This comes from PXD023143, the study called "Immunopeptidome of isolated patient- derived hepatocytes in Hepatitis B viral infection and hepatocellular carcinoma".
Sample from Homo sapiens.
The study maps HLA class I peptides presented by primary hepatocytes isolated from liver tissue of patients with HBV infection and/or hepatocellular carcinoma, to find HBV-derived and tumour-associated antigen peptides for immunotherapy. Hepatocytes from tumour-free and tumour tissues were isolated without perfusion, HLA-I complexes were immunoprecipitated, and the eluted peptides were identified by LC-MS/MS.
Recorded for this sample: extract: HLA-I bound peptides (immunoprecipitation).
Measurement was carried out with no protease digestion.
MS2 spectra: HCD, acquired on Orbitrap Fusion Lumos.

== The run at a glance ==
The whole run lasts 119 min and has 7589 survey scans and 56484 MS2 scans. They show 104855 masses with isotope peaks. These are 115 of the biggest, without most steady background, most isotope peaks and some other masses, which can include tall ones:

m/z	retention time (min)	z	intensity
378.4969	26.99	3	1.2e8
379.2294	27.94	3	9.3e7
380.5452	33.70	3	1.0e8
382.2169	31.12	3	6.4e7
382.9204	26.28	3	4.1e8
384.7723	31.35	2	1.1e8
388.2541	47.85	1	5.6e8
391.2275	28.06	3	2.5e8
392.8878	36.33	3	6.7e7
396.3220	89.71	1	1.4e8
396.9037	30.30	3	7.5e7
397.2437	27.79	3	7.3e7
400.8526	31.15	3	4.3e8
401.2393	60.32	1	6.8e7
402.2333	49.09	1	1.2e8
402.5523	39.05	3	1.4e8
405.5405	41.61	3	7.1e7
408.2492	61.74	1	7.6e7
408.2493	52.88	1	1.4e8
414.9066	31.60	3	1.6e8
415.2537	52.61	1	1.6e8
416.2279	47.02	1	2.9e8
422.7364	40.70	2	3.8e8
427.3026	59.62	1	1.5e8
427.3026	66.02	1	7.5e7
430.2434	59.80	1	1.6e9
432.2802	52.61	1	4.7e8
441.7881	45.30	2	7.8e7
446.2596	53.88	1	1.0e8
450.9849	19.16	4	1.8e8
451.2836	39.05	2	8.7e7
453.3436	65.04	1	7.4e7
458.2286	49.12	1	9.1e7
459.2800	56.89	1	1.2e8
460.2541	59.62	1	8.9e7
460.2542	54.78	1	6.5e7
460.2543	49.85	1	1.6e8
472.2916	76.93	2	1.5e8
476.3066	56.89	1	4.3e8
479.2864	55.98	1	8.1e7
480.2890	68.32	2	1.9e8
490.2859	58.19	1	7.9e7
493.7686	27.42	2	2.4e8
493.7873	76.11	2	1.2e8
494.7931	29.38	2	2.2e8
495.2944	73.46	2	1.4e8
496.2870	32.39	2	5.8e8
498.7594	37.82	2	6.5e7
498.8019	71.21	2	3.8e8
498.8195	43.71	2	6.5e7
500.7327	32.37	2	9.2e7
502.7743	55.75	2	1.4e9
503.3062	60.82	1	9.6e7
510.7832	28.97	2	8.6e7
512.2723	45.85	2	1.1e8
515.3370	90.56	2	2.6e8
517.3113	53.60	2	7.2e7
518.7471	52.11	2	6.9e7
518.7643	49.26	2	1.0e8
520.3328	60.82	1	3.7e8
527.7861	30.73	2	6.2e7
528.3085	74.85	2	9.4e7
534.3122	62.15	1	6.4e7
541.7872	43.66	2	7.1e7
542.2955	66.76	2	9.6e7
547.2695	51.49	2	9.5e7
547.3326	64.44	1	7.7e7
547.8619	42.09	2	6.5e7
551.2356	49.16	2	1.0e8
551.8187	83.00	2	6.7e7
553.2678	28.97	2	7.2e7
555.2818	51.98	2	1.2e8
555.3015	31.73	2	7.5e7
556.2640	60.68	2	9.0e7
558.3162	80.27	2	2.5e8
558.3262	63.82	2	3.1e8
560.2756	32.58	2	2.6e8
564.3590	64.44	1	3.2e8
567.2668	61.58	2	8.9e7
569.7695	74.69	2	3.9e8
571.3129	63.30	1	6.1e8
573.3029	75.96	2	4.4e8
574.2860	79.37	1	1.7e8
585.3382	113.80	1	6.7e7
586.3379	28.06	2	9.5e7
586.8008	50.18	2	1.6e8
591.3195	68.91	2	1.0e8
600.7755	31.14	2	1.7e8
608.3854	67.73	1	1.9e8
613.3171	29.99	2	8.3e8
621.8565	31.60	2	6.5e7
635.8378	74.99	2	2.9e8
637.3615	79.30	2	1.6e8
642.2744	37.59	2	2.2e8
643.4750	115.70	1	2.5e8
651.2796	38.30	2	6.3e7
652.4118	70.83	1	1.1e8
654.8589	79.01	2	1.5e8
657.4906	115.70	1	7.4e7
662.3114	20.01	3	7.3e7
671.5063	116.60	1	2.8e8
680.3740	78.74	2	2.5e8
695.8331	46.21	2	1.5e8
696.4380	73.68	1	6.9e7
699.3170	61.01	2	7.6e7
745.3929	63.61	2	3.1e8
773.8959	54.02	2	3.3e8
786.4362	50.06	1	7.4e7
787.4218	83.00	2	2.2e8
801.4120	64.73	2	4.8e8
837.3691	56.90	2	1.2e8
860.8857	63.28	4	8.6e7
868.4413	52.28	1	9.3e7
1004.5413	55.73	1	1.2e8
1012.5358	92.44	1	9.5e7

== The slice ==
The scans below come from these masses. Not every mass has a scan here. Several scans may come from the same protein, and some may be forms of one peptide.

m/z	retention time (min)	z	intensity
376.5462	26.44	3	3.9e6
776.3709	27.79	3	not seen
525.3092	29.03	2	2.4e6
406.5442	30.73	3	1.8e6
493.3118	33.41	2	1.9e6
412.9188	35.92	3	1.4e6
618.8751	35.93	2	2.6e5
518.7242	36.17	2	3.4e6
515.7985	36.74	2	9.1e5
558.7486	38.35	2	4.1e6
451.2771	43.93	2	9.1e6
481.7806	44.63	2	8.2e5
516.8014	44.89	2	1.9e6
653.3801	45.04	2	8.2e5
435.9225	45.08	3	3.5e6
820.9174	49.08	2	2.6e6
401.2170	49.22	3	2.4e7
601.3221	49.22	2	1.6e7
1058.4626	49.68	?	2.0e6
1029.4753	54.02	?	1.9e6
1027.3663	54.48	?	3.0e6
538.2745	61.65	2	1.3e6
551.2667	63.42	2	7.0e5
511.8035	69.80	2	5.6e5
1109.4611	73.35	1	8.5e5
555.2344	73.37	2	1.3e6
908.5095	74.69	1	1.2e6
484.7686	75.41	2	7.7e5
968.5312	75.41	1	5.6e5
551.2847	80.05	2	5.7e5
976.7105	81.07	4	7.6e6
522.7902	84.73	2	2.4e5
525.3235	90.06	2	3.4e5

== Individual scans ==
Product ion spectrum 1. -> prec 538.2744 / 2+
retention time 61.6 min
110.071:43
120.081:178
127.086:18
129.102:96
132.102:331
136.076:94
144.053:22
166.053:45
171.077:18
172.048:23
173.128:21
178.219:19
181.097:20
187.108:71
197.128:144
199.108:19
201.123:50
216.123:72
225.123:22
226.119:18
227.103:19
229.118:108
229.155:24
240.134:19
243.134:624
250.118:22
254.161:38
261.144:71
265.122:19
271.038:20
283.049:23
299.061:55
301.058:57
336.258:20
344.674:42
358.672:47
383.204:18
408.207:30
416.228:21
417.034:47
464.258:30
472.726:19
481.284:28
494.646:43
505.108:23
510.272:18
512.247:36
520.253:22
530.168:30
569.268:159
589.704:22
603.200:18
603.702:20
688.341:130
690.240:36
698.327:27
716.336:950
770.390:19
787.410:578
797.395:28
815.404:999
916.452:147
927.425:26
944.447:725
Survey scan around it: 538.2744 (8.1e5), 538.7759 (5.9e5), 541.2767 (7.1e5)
Likeliest peptide: RPEEGFVEL (near certain)
Fragment ions:
120.081,immonium F
132.102,y1
199.108,int PE-CO
201.123,int VE-CO
227.103,int PE
229.118,int VE
243.134,y2-H2O
254.161,b2
261.144,y2
358.672,b6²⁺
383.204,b3
408.207,b7²⁺
472.726,b8²⁺
512.247,b4
569.268,b5
688.341,a6
698.327,b6-H2O
716.336,b6
787.410,a7
797.395,b7-H2O
815.404,b7
916.452,a8
927.425,b8-NH3
944.447,b8

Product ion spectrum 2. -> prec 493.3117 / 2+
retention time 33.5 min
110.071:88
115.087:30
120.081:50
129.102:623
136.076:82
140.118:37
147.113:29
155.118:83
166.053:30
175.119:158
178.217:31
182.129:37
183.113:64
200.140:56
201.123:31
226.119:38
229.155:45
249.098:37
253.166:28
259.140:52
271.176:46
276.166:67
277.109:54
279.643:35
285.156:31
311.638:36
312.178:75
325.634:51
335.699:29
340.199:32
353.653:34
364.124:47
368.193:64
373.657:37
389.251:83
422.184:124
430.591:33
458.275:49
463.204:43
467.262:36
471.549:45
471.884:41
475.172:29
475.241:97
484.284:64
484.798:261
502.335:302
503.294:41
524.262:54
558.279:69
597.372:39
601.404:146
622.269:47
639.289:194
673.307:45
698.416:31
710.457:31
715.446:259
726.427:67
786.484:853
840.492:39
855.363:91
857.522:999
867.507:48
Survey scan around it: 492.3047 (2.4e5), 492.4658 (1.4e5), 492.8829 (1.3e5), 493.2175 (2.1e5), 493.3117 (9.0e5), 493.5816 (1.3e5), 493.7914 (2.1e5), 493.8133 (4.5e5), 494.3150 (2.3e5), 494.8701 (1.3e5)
Likeliest peptide: KAANVLITR (near certain)
Fragment ions:
175.119,y1
182.129,b2-H2O
183.113,b2-NH3
200.140,b2
253.166,b3-H2O
259.140,y2-NH3
271.176,b3
276.166,y2
285.156,int ANV
368.193,b4-NH3
389.251,y3
467.262,b5-NH3
484.284,b5
484.798,precursor-NH3²⁺
502.335,y4
597.372,b6
601.404,y5
698.416,y6-NH3
710.457,b7
715.446,y6
786.484,y7
840.492,y8-NH3
857.522,y8

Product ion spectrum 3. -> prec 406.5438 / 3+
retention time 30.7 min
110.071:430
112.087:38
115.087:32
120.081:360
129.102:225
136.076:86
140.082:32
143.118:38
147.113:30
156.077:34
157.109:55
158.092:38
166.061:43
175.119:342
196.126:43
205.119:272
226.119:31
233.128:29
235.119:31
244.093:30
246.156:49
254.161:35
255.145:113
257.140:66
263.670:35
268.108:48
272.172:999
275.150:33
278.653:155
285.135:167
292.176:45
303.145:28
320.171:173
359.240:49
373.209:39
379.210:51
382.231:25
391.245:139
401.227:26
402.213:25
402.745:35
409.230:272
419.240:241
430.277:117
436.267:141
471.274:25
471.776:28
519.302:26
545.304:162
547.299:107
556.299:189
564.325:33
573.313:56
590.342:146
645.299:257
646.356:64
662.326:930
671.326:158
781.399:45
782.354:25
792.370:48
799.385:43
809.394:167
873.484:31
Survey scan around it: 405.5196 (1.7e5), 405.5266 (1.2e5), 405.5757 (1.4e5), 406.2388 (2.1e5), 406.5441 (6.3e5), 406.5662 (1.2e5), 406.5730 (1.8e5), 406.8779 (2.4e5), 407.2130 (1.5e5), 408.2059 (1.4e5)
Likeliest peptide: RYVQDFHPR (near certain)
Fragment ions:
110.071,immonium H
112.087,immonium R-NH3
120.081,immonium F
136.076,immonium Y
157.109,y1-H2O
158.092,y1-NH3
175.119,y1
205.119,y3²⁺
235.119,int HP
244.093,int QD
254.161,y2-H2O
255.145,y2-NH3
257.140,int FH-CO
272.172,y2
278.653,y4²⁺
285.135,int FH
292.176,a2
303.145,b2-NH3
320.171,b2
391.245,a3
401.227,b3-H2O
402.213,b3-NH3
409.230,y3
419.240,b3
519.302,a4
547.299,b4
556.299,y4
645.299,b5-NH3
662.326,b5
671.326,y5
781.399,a6
782.354,y6-NH3
792.370,b6-NH3
799.385,y6
809.394,b6
Probably co-isolated: KSKNLTDAIAR, charge 3, m/z 406.24; its peaks: y2 246.156, y3 359.240, y4 430.277, y5 545.304, y6 646.356, y8 873.484

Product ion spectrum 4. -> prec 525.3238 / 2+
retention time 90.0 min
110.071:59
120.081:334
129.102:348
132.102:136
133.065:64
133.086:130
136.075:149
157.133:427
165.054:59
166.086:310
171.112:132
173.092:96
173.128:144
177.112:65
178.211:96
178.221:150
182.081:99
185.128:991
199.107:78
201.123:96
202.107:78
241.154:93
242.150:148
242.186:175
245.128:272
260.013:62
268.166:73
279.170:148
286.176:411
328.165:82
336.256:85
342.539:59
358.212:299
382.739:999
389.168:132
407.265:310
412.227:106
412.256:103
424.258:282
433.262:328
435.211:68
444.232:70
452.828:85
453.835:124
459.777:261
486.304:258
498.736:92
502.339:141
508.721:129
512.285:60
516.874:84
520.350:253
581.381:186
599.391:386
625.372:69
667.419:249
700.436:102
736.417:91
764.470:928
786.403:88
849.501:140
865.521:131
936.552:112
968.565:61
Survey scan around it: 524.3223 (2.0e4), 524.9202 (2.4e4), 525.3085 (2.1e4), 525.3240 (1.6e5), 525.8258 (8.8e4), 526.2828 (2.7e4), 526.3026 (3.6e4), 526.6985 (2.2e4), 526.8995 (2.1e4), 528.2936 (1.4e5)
Likeliest peptide: IATPFIKLF (near certain)
Fragment ions:
120.081,immonium F
157.133,a2
166.086,y1
171.112,int TP-CO
173.092,int AT
185.128,b2
199.107,int TP
242.186,int IK
245.128,int PF
268.166,b3-H2O
279.170,y2
286.176,b3
358.212,int PFI
382.739,y6²⁺
407.265,y3
424.258,y7-H2O²⁺
433.262,y7²⁺
459.777,y8-H2O²⁺
486.304,int PFIK
502.339,y4-H2O
512.285,b5-H2O
520.350,y4
599.391,int PFIKL
625.372,b6-H2O
667.419,y5
764.470,y6
865.521,y7
936.552,y8

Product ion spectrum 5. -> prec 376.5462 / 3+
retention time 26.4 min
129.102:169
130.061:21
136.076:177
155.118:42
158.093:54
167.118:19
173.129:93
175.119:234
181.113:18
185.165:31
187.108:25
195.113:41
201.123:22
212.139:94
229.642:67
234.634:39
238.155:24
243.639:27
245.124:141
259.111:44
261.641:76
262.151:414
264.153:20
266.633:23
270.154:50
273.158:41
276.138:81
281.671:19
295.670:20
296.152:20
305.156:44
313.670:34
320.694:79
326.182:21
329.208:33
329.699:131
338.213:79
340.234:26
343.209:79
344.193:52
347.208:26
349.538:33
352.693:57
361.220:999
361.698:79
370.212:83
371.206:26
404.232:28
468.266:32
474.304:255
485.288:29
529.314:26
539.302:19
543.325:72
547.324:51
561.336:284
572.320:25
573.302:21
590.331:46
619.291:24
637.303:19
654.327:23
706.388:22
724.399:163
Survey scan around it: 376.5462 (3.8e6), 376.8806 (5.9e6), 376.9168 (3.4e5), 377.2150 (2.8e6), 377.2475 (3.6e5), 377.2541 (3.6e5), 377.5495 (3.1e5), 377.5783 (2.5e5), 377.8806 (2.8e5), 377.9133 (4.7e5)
Likeliest peptide: KM(ox)KYSIVSR (near certain)
Fragment ions:
130.061,b2-NH3²⁺
136.076,immonium Y
158.093,y1-NH3
173.129,int SI-CO
175.119,y1
181.113,y3²⁺
187.108,int VS
201.123,int SI
212.139,b2-CH4SO
245.124,y2-NH3
259.111,b2-NH3
262.151,y2
276.138,b2
340.234,b3-CH4SO
343.209,y3-H2O
344.193,y3-NH3
361.220,y3
404.232,b3
474.304,y4
543.325,y5-H2O
561.336,y5
590.331,b5-CH4SO
637.303,b5-NH3
654.327,b5
706.388,y6-H2O
724.399,y6

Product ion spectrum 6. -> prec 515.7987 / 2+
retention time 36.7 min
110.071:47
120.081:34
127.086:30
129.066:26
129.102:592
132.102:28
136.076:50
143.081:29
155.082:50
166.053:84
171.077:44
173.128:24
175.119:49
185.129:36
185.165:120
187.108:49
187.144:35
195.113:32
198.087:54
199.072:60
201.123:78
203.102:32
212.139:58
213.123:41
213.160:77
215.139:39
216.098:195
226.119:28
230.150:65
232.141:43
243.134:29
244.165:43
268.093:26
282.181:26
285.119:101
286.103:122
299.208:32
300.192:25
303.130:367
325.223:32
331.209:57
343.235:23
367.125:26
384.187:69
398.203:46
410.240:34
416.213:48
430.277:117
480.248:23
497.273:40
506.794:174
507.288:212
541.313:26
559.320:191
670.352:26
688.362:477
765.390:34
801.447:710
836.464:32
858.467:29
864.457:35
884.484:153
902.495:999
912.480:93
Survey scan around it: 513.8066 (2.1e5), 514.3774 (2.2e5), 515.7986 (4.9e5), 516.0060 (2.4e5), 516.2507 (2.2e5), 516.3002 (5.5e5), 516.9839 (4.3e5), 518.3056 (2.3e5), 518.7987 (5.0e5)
Likeliest peptide: KTIEEVVGR (near certain)
Fragment ions:
175.119,y1
187.144,int TI-CO
212.139,b2-H2O
213.123,b2-NH3
215.139,int TI
230.150,b2
232.141,y2
243.134,int IE
325.223,b3-H2O
331.209,y3
343.235,b3
430.277,y4
506.794,precursor-H2O²⁺
507.288,precursor-NH3²⁺
541.313,y5-H2O
559.320,y5
670.352,y6-H2O
688.362,y6
801.447,y7
884.484,y8-H2O
902.495,y8

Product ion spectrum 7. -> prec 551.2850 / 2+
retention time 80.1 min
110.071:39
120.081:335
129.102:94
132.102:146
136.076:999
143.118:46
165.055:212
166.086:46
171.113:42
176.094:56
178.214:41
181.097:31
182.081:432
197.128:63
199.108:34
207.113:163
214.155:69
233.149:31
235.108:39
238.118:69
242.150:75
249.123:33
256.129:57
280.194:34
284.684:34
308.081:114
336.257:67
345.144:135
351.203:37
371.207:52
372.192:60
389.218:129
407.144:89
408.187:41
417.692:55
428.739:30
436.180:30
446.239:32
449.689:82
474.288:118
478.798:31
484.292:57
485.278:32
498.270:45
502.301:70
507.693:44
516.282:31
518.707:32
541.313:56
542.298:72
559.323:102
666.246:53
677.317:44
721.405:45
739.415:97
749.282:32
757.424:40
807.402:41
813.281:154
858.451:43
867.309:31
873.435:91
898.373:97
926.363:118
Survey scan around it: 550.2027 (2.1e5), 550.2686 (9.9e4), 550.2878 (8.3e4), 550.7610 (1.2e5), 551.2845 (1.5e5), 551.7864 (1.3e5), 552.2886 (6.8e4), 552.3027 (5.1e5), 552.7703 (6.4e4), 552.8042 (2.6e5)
Likeliest peptide: QIFIGPTYY (near certain)
Fragment ions:
120.081,immonium F
136.076,immonium Y
143.118,int IG-CO
171.113,int IG
181.097,int PT-H2O
182.081,y1
199.108,int PT
214.155,a2
238.118,int GPT-H2O
242.150,b2
256.129,int GPT
345.144,y2
371.207,b3-H2O
372.192,b3-NH3
389.218,b3
484.292,b4-H2O
485.278,b4-NH3
502.301,b4
541.313,b5-H2O
542.298,b5-NH3
559.323,b5
739.415,b7-H2O
757.424,b7

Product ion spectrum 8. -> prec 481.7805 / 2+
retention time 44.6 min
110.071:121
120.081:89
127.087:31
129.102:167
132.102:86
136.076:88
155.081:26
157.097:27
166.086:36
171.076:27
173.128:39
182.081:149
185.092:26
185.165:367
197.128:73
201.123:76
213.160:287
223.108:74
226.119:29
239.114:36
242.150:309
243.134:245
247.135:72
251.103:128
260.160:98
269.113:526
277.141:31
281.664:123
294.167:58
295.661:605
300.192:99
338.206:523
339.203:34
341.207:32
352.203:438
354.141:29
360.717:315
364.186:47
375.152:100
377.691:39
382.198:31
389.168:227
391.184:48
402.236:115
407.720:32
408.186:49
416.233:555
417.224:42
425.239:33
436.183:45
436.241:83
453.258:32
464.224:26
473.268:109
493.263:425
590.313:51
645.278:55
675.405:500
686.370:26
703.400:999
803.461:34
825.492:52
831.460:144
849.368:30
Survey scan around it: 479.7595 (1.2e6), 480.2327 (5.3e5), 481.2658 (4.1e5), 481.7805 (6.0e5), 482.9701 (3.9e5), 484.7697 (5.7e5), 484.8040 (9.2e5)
Likeliest peptide: HRAAGPLQL (near certain)
Fragment ions:
110.071,immonium H
127.087,int GP-CO
132.102,y1
155.081,int GP
226.119,int AGP
242.150,y2-H2O
243.134,y2-NH3
247.135,b5²⁺
260.160,y2
277.141,b2-NH3
294.167,b2
295.661,b6²⁺
339.203,int PLQ
352.203,b7²⁺
407.720,b8-NH3²⁺
416.233,b8²⁺
436.241,b4
473.268,precursor-NH3²⁺
493.263,b5
590.313,b6
675.405,a7
686.370,b7-NH3
703.400,b7
803.461,a8
825.492,y8
831.460,b8

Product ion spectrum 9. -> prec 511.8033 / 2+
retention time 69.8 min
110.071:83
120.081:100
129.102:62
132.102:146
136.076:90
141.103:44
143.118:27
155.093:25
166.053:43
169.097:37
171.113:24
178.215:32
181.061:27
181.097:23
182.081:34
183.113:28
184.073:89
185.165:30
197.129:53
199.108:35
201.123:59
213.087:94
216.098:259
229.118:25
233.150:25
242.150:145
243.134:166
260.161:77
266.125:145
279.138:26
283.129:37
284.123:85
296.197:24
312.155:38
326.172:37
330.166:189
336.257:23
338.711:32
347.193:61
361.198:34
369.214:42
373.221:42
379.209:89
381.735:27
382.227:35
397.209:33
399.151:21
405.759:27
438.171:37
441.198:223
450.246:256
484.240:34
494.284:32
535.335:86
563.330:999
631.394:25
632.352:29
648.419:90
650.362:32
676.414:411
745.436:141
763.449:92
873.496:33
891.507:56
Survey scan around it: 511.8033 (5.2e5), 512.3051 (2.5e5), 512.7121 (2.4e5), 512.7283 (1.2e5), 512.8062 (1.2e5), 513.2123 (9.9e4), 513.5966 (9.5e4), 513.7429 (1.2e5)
Likeliest peptide: HQLALISQL (near certain)
Fragment ions:
110.071,immonium H
132.102,y1
183.113,int IS-H2O
201.123,int IS
216.098,int SQ
242.150,y2-H2O
243.134,y2-NH3
260.161,y2
266.125,b2
330.166,y3-NH3
338.711,b6²⁺
347.193,y3
361.198,b3-H2O
373.221,b7-H2O²⁺
379.209,b3
382.227,b7²⁺
450.246,b4
535.335,a5
563.330,b5
648.419,a6
676.414,b6
745.436,b7-H2O
763.449,b7
873.496,b8-H2O
891.507,b8

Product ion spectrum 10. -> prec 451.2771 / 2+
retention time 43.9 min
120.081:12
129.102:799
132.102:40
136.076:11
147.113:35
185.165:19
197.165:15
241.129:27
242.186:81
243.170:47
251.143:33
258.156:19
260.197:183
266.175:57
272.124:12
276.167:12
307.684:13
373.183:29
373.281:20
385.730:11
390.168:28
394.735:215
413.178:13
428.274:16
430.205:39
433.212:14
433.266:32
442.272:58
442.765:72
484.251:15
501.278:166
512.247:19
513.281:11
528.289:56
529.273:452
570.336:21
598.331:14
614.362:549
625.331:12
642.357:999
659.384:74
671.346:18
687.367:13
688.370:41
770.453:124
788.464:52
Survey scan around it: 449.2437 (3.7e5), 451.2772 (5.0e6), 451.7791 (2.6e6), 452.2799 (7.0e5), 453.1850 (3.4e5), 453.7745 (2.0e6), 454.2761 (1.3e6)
Likeliest peptide: TRDGVLKL (near certain)
Fragment ions:
132.102,y1
241.129,b2-NH3
242.186,y2-H2O
243.170,y2-NH3
258.156,b2
260.197,y2
272.124,int DGV
373.183,b3
373.281,y3
385.730,b7²⁺
413.178,b4-NH3
430.205,b4
442.272,precursor-H2O²⁺
442.765,precursor-NH3²⁺
501.278,a5
512.247,b5-NH3
529.273,b5
614.362,a6
625.331,b6-NH3
642.357,b6
770.453,b7

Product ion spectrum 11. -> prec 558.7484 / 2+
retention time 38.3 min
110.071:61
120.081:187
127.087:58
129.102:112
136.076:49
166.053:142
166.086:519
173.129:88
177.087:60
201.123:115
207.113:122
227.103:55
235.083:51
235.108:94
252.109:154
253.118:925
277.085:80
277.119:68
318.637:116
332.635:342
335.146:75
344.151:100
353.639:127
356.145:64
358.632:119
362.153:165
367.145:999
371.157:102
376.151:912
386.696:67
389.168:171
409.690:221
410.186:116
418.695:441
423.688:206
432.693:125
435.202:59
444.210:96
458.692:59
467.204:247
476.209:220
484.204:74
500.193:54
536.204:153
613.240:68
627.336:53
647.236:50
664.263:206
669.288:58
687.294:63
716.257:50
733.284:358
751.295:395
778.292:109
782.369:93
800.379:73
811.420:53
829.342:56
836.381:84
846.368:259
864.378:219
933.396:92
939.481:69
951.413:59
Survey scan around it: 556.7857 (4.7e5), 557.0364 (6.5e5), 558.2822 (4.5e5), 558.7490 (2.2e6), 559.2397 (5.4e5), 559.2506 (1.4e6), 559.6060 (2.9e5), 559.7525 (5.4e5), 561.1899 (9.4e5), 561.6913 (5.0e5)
Likeliest peptide: NHHM(ox)QSISF (near certain)
Fragment ions:
110.071,immonium H
120.081,immonium F
166.086,y1
173.129,int SI-CO
201.123,int SI
235.083,b2-NH3
235.108,y2-H2O
252.109,b2
253.118,y2
332.635,b5²⁺
367.145,b6-H2O²⁺
371.157,b3-H2O
376.151,b6²⁺
389.168,b3
423.688,b7-H2O²⁺
432.693,b7²⁺
467.204,b8-H2O²⁺
476.209,b8²⁺
500.193,int HM(ox)QS
536.204,b4
647.236,b5-NH3
664.263,b5
687.294,b6-CH4SO
733.284,b6-H2O
751.295,b6
800.379,b7-CH4SO
836.381,a7
846.368,b7-H2O
864.378,b7
933.396,b8-H2O
951.413,b8

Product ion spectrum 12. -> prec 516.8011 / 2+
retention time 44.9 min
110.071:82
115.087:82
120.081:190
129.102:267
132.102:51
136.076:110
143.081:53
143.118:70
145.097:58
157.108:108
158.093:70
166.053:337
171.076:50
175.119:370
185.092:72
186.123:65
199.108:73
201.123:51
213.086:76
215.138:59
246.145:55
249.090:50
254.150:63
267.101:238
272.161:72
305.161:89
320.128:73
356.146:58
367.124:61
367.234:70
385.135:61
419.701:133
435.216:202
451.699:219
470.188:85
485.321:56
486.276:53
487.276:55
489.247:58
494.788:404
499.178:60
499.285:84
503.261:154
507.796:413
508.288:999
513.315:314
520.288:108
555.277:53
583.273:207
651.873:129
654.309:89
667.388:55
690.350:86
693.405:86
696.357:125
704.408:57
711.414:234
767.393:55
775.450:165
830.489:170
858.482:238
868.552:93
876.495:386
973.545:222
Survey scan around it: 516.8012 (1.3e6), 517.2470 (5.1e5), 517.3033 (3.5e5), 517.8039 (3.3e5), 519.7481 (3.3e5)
Likeliest peptide: RTAALPTFR (near certain)
Fragment ions:
115.087,int AA-CO
120.081,immonium F
143.081,int AA
157.108,y1-H2O
158.093,y1-NH3
175.119,y1
199.108,int PT
305.161,y2-NH3
485.321,a5
503.261,y4-NH3
507.796,precursor-H2O²⁺
508.288,precursor-NH3²⁺
513.315,b5
520.288,y4
693.405,b7-H2O
704.408,y6
711.414,b7
775.450,y7
830.489,a8
858.482,b8
876.495,y8

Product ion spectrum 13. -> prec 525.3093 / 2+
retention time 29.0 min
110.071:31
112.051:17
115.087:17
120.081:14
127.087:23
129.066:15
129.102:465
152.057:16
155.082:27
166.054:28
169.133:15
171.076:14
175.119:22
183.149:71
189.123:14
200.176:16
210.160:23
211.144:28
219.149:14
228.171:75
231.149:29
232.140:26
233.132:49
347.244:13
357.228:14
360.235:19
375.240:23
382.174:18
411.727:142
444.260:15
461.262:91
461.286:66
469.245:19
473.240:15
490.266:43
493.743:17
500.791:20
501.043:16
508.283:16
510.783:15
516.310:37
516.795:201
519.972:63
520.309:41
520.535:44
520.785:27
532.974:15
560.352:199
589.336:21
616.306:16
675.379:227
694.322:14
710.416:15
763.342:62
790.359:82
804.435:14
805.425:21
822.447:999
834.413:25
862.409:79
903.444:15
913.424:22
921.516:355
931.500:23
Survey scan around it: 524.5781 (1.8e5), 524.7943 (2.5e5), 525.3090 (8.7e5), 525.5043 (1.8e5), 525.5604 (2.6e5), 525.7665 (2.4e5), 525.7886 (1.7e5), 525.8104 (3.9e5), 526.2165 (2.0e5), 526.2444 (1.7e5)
Likeliest peptide: KVFDVTKGR (near certain)
Fragment ions:
120.081,immonium F
175.119,y1
200.176,a2
210.160,b2-H2O
211.144,b2-NH3
228.171,b2
232.140,y2
347.244,a3
357.228,b3-H2O
360.235,y3
375.240,b3
411.727,y7²⁺
444.260,y4-NH3
461.262,y8²⁺
461.286,y4
473.240,b4-NH3
490.266,b4
516.795,precursor-NH3²⁺
560.352,y5
589.336,b5
675.379,y6
804.435,y7-H2O
805.425,y7-NH3
822.447,y7
921.516,y8

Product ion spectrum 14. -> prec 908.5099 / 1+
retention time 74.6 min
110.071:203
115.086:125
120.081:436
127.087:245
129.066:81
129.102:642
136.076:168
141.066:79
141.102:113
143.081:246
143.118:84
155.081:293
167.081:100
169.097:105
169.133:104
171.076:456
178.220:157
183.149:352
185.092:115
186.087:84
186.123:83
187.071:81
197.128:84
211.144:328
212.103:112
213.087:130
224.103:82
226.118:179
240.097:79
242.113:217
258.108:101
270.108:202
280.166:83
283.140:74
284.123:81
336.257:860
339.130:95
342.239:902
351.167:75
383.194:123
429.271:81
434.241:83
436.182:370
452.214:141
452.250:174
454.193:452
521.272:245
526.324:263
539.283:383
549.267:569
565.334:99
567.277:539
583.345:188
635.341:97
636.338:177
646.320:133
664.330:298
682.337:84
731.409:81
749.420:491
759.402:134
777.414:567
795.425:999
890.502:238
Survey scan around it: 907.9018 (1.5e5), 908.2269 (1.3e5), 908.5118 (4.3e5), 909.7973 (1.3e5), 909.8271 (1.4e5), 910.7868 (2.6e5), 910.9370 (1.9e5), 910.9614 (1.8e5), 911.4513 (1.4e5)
Likeliest peptide: LPDGPSPLL (near certain)
Fragment ions:
183.149,a2
211.144,b2
224.103,int GPS-H2O
242.113,int GPS
270.108,int PDG
342.239,y3
383.194,b4
429.271,y4
454.193,int PDGPS
526.324,y5
539.283,a6
549.267,b6-H2O
565.334,y6-H2O
567.277,b6
583.345,y6
636.338,a7
646.320,b7-H2O
664.330,b7
749.420,a8
759.402,b8-H2O
777.414,b8
795.425,y8
890.502,precursor-H2O

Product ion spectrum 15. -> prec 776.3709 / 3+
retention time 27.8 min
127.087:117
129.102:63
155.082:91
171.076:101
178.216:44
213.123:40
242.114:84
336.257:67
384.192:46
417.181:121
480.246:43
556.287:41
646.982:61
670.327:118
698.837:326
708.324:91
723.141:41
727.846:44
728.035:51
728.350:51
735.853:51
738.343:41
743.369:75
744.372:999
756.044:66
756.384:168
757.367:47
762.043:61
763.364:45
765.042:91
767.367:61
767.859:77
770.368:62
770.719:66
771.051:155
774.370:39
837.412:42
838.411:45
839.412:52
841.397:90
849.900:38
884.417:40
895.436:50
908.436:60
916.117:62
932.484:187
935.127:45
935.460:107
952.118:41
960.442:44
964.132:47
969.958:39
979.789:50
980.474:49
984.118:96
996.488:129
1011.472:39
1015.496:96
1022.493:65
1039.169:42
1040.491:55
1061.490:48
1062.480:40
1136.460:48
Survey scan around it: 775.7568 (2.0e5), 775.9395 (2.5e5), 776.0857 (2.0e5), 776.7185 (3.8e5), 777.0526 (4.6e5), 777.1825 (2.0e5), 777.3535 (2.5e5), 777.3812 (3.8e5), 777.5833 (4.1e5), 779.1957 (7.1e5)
Likeliest peptide: unknown

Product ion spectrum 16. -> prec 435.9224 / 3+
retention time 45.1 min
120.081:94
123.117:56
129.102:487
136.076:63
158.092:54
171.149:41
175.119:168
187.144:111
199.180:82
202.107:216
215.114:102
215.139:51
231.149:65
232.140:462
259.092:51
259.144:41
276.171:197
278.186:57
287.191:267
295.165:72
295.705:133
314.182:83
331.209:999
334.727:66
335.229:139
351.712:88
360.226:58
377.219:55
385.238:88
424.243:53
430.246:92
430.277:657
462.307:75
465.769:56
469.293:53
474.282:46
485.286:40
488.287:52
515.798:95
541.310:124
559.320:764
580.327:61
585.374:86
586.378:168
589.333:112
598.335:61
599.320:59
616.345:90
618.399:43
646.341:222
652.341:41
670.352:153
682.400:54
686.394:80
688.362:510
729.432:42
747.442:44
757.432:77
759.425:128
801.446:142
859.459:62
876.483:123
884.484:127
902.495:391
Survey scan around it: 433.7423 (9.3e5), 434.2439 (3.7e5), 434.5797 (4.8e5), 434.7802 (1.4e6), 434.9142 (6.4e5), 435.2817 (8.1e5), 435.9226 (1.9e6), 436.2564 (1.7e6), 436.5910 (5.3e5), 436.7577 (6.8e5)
Relative to scan 6, the neutral mass is about 275.16 Da heavier. Recurring here: scan 6's y1, y2, y3, y4, y5, y6, y7 and y8. Shifted by that mass: that scan's b3 to 618.399 (b5 here).
Likeliest peptide: KFKTIEEVVGR (near certain)
Fragment ions:
120.081,immonium F
158.092,y1-NH3
175.119,y1
187.144,int TI-CO
215.114,y2-NH3
215.139,int TI
232.140,y2
259.092,int EE
259.144,b2-NH3
276.171,b2
314.182,y3-NH3
331.209,y3
377.219,int FKT
430.246,precursor-NH3³⁺
430.277,y4
515.798,y9²⁺
541.310,y5-H2O
559.320,y5
580.327,y10-H2O²⁺
589.333,y10²⁺
618.399,b5
670.352,y6-H2O
688.362,y6
729.432,b6-H2O
747.442,b6
801.446,y7
859.459,b7-NH3
876.483,b7
884.484,y8-H2O
902.495,y8

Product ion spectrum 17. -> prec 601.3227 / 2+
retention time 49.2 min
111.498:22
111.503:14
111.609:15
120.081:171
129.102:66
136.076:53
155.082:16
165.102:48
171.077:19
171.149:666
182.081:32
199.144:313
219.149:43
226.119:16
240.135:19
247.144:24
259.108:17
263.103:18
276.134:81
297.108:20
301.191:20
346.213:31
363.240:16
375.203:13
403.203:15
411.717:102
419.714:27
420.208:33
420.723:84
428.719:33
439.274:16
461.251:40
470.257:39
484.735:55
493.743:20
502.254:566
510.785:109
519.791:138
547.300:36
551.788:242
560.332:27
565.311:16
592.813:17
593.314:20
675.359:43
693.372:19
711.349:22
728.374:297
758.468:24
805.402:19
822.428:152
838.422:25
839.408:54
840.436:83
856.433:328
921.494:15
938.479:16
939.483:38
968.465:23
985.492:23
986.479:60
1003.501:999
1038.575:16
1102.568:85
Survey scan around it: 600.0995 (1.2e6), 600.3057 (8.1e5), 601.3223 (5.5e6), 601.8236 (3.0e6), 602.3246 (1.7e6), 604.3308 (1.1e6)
Likeliest peptide: VVFQKRFDY (near certain)
Fragment ions:
120.081,immonium F
136.076,immonium Y
171.149,a2
182.081,y1
199.144,b2
219.149,int VF-CO
247.144,int VF
263.103,int FD
276.134,int FQ
297.108,y2
346.213,b3
375.203,int VFQ
419.714,y6-H2O²⁺
420.208,y6-NH3²⁺
428.719,y6²⁺
493.743,y7-NH3²⁺
502.254,y7²⁺
510.785,b8²⁺
547.300,int KRFD
551.788,y8²⁺
560.332,int FQKR
592.813,precursor-NH3²⁺
593.314,precursor-NH3²⁺ M+1
711.349,y5-NH3
728.374,y5
758.468,b6
838.422,y6-H2O
839.408,y6-NH3
856.433,y6
985.492,y7-H2O
986.479,y7-NH3
1003.501,y7
1102.568,y8

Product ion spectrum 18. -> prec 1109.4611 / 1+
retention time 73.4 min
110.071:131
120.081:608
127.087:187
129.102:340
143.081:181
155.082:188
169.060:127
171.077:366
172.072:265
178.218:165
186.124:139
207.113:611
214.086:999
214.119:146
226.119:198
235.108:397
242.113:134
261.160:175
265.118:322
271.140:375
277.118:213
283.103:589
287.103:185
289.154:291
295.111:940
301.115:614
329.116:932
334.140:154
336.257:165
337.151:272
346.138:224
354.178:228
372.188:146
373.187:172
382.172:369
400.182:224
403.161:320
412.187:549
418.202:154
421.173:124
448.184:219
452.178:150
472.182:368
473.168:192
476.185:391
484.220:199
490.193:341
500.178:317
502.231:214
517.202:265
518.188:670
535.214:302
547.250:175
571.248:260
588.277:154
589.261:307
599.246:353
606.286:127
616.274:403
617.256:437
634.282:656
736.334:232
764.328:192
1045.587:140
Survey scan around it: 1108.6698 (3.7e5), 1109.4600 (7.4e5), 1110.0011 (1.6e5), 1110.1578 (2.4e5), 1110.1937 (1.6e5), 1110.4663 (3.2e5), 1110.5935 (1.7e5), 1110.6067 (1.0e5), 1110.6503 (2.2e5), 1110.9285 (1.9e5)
Likeliest peptide: SFEGNVFM(ox)Y (near certain)
Fragment ions:
120.081,immonium F
207.113,a2
235.108,b2
265.118,y2-CH4SO
271.140,int GNV
283.103,int EGN-H2O
301.115,int EGN
329.116,y2
334.140,int FEG
400.182,int EGNV
403.161,b4-H2O
412.187,y3-CH4SO
421.173,b4
448.184,int FEGN
476.185,y3
517.202,b5-H2O
518.188,b5-NH3
535.214,b5
606.286,a6
616.274,b6-H2O
617.256,b6-NH3
634.282,b6
764.328,b7-NH3

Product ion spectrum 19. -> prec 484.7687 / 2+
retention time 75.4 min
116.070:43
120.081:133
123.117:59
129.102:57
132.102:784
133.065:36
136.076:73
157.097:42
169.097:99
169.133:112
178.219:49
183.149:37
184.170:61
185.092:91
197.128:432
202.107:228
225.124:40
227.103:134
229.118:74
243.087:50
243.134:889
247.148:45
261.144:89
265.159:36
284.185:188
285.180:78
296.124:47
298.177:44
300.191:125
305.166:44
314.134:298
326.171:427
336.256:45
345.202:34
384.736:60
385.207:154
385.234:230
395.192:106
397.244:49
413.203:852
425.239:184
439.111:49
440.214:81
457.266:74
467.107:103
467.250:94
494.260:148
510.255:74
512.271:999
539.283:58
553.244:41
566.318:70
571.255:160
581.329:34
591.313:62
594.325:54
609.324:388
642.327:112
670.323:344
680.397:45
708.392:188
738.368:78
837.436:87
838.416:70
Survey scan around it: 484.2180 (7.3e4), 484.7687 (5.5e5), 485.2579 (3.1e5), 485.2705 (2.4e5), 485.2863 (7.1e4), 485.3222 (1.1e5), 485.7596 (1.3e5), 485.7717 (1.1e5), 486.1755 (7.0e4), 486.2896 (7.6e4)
Likeliest peptide: SPEVVPVEL (near certain)
Fragment ions:
132.102,y1
157.097,a2
169.133,int VP-CO
185.092,b2
197.128,int VP
227.103,int PE
229.118,int EV
243.134,y2-H2O
261.144,y2
296.124,b3-H2O
314.134,b3
326.171,int PEV
385.207,a4
395.192,b4-H2O
413.203,b4
425.239,int PEVV
457.266,y4
494.260,b5-H2O
512.271,b5
581.329,a6
591.313,b6-H2O
609.324,b6
680.397,a7
708.392,b7
837.436,b8

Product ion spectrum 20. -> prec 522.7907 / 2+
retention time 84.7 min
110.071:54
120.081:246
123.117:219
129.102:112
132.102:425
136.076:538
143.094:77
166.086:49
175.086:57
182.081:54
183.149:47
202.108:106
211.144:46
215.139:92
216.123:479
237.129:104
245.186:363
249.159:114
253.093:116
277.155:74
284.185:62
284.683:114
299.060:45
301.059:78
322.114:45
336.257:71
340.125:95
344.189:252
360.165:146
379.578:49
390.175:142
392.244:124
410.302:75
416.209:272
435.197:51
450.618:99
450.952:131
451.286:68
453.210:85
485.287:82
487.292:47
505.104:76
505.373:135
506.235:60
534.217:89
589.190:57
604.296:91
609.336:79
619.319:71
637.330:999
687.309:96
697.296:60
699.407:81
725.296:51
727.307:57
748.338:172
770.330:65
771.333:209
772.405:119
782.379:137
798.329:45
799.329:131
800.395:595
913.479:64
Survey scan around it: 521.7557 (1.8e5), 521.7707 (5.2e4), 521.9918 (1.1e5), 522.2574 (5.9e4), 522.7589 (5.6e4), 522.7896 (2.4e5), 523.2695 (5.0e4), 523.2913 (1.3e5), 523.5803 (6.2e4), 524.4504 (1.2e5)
Likeliest peptide: DHSIAIYLL (near certain)
Fragment ions:
110.071,immonium H
132.102,y1
136.076,immonium Y
245.186,y2
249.159,int IY-CO
253.093,b2
277.155,int IY
322.114,b3-H2O
340.125,b3
435.197,b4-H2O
453.210,b4
506.235,b5-H2O
609.336,a6
619.319,b6-H2O
637.330,b6
782.379,b7-H2O
800.395,b7
913.479,b8

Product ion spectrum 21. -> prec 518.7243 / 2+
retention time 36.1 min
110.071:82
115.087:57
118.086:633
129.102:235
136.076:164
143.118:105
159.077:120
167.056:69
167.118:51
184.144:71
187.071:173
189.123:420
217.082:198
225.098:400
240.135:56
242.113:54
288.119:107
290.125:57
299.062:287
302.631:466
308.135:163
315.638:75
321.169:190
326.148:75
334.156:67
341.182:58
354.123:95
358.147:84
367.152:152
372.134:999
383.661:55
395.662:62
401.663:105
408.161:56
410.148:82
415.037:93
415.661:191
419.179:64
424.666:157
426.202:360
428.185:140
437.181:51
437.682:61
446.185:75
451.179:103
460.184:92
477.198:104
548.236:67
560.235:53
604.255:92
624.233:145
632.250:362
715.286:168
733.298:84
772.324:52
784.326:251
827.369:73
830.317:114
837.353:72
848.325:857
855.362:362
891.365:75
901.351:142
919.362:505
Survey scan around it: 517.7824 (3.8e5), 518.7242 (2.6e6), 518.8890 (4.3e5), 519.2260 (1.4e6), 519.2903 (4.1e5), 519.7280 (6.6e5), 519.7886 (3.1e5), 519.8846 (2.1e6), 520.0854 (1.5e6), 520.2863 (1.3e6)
Likeliest peptide: SHM(ox)PYTDAV (near certain)
Fragment ions:
110.071,immonium H
118.086,y1
136.076,immonium Y
159.077,int DA-CO
187.071,int DA
189.123,y2
217.082,int TD
225.098,b2
288.119,int TDA
308.135,b3-CH4SO
354.123,b3-H2O
358.147,b6-H2O²⁺
367.152,b6²⁺
372.134,b3
408.161,int M(ox)PY
415.661,b7-H2O²⁺
424.666,b7²⁺
451.179,b4-H2O
460.184,b8²⁺
477.198,int PYTD
548.236,int PYTDA
604.255,a5
632.250,b5
715.286,b6-H2O
733.298,b6
784.326,b7-CH4SO
830.317,b7-H2O
848.325,b7
855.362,b8-CH4SO
891.365,a8
901.351,b8-H2O
919.362,b8

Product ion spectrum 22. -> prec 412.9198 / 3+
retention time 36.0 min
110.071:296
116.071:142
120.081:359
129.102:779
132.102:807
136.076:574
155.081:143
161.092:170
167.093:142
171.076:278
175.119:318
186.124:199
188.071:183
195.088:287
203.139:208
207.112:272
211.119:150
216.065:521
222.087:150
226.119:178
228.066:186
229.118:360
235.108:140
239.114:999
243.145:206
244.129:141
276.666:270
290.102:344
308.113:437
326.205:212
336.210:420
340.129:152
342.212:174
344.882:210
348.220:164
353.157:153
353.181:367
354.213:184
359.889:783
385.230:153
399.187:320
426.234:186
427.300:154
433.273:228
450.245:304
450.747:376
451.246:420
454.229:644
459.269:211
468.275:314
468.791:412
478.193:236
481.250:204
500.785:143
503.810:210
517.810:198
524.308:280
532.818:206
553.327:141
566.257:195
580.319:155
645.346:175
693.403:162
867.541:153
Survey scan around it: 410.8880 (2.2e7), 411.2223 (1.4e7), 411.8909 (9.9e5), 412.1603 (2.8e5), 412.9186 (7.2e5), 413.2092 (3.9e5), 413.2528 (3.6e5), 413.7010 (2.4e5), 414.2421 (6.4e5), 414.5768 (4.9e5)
Likeliest peptide: THNKVLKNVAL (near certain)
Fragment ions:
110.071,immonium H
132.102,y1
203.139,y2
211.119,a2
239.114,b2
342.212,int NKV
353.157,b3
459.269,b8-H2O²⁺
468.275,b8²⁺
481.250,b4
517.810,b9²⁺
553.327,b10²⁺
580.319,b5
693.403,b6

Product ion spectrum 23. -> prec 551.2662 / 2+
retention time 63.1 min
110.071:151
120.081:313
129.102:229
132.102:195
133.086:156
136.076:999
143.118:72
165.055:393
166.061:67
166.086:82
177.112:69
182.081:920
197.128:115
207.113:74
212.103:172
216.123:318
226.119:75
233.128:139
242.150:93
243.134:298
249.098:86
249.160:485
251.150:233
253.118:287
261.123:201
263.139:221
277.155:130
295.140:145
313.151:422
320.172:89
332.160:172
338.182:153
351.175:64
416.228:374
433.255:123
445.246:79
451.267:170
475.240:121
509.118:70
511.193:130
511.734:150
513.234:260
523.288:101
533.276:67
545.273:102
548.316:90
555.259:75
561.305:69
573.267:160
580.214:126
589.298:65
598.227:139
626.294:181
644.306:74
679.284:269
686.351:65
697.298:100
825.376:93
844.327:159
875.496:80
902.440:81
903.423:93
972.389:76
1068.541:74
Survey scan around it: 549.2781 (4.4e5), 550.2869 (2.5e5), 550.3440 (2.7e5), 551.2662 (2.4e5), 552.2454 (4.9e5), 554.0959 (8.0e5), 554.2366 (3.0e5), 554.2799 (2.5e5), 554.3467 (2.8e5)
Likeliest peptide: LYPNTPYAY (near certain)
Fragment ions:
136.076,immonium Y
182.081,y1
249.160,a2
253.118,y2
277.155,b2
295.140,int PNT-H2O
313.151,int PNT
332.160,int PYA
513.234,y4
561.305,a5
573.267,int PNTPY
589.298,b5
644.306,int PNTPYA
686.351,b6
825.376,y7
902.440,b8-H2O
903.423,b8-NH3

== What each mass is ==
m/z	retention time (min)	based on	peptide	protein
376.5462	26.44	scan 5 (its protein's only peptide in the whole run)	KM(ox)KYSIVSR	PLAAT4 (rests on one peptide)
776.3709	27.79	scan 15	not assigned	-
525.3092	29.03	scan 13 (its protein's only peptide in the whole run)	KVFDVTKGR	PGRMC1 (rests on one peptide)
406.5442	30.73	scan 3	RYVQDFHPR	SCO2
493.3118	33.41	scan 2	KAANVLITR	CDK9
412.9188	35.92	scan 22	THNKVLKNVAL	CYP2C8
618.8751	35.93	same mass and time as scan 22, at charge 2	THNKVLKNVAL	CYP2C8
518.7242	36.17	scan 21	SHM(ox)PYTDAV	CYP2C8 (or a close relative)
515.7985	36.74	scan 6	KTIEEVVGR	ALDH2
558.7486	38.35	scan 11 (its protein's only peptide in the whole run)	NHHM(ox)QSISF	SHC1 (or a close relative) (rests on one peptide)
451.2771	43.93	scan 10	TRDGVLKL	CDK9
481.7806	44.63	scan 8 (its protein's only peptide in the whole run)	HRAAGPLQL	PSMB1 (rests on one peptide)
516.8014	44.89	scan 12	RTAALPTFR	TMEM30A (or a close relative)
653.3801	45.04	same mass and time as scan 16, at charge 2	KFKTIEEVVGR	ALDH2
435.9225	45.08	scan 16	KFKTIEEVVGR	ALDH2
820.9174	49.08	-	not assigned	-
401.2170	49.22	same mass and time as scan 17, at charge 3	VVFQKRFDY	CYP2C8
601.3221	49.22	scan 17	VVFQKRFDY	CYP2C8
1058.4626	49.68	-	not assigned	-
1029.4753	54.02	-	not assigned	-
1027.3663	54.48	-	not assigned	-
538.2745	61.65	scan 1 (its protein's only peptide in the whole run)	RPEEGFVEL	TSEN54 (rests on one peptide)
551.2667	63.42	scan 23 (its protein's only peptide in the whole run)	LYPNTPYAY	APEX1 (rests on one peptide)
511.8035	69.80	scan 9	HQLALISQL	CDK9
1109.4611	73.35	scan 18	SFEGNVFM(ox)Y	TMEM30A
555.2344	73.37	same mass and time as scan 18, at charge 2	SFEGNVFM(ox)Y	TMEM30A
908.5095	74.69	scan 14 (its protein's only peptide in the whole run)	LPDGPSPLL	CDC42EP2 (rests on one peptide)
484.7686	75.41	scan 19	SPEVVPVEL	NLRP1
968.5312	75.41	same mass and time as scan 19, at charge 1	SPEVVPVEL	NLRP1
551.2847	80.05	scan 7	QIFIGPTYY	POLR2B
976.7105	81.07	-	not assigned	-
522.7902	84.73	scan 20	DHSIAIYLL	SCO2
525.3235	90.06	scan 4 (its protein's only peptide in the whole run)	IATPFIKLF	ENDOD1 (rests on one peptide)

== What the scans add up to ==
- Scans 2, 9 and 10: 3 peptides of Cyclin-dependent kinase 9 (CDK9, P50750). These scans cover residues 151-165 and 236-244 of its 372 residues.
- Scans 3 and 20: 2 peptides of Protein SCO2 homolog, mitochondrial (SCO2, O43819). These scans cover residues 179-187 and 223-231 of its 266 residues.
- Scans 6 and 16: 2 peptides of Aldehyde dehydrogenase, mitochondrial (ALDH2, P05091). These scans cover residues 426-436 of its 517 residues.
- Scans 12 and 18: 2 peptides of Cell cycle control protein 50A (TMEM30A, Q9NV96). These scans cover residues 113-121 and 262-270 of its 361 residues. 1 of the peptides could also come from a close relative.
- Scans 17, 21 and 22: 3 peptides of Cytochrome P450 2C8 (CYP2C8, P10632). These scans cover residues 181-189, 229-239 and 343-351 of its 490 residues. 1 of the peptides could also come from a close relative.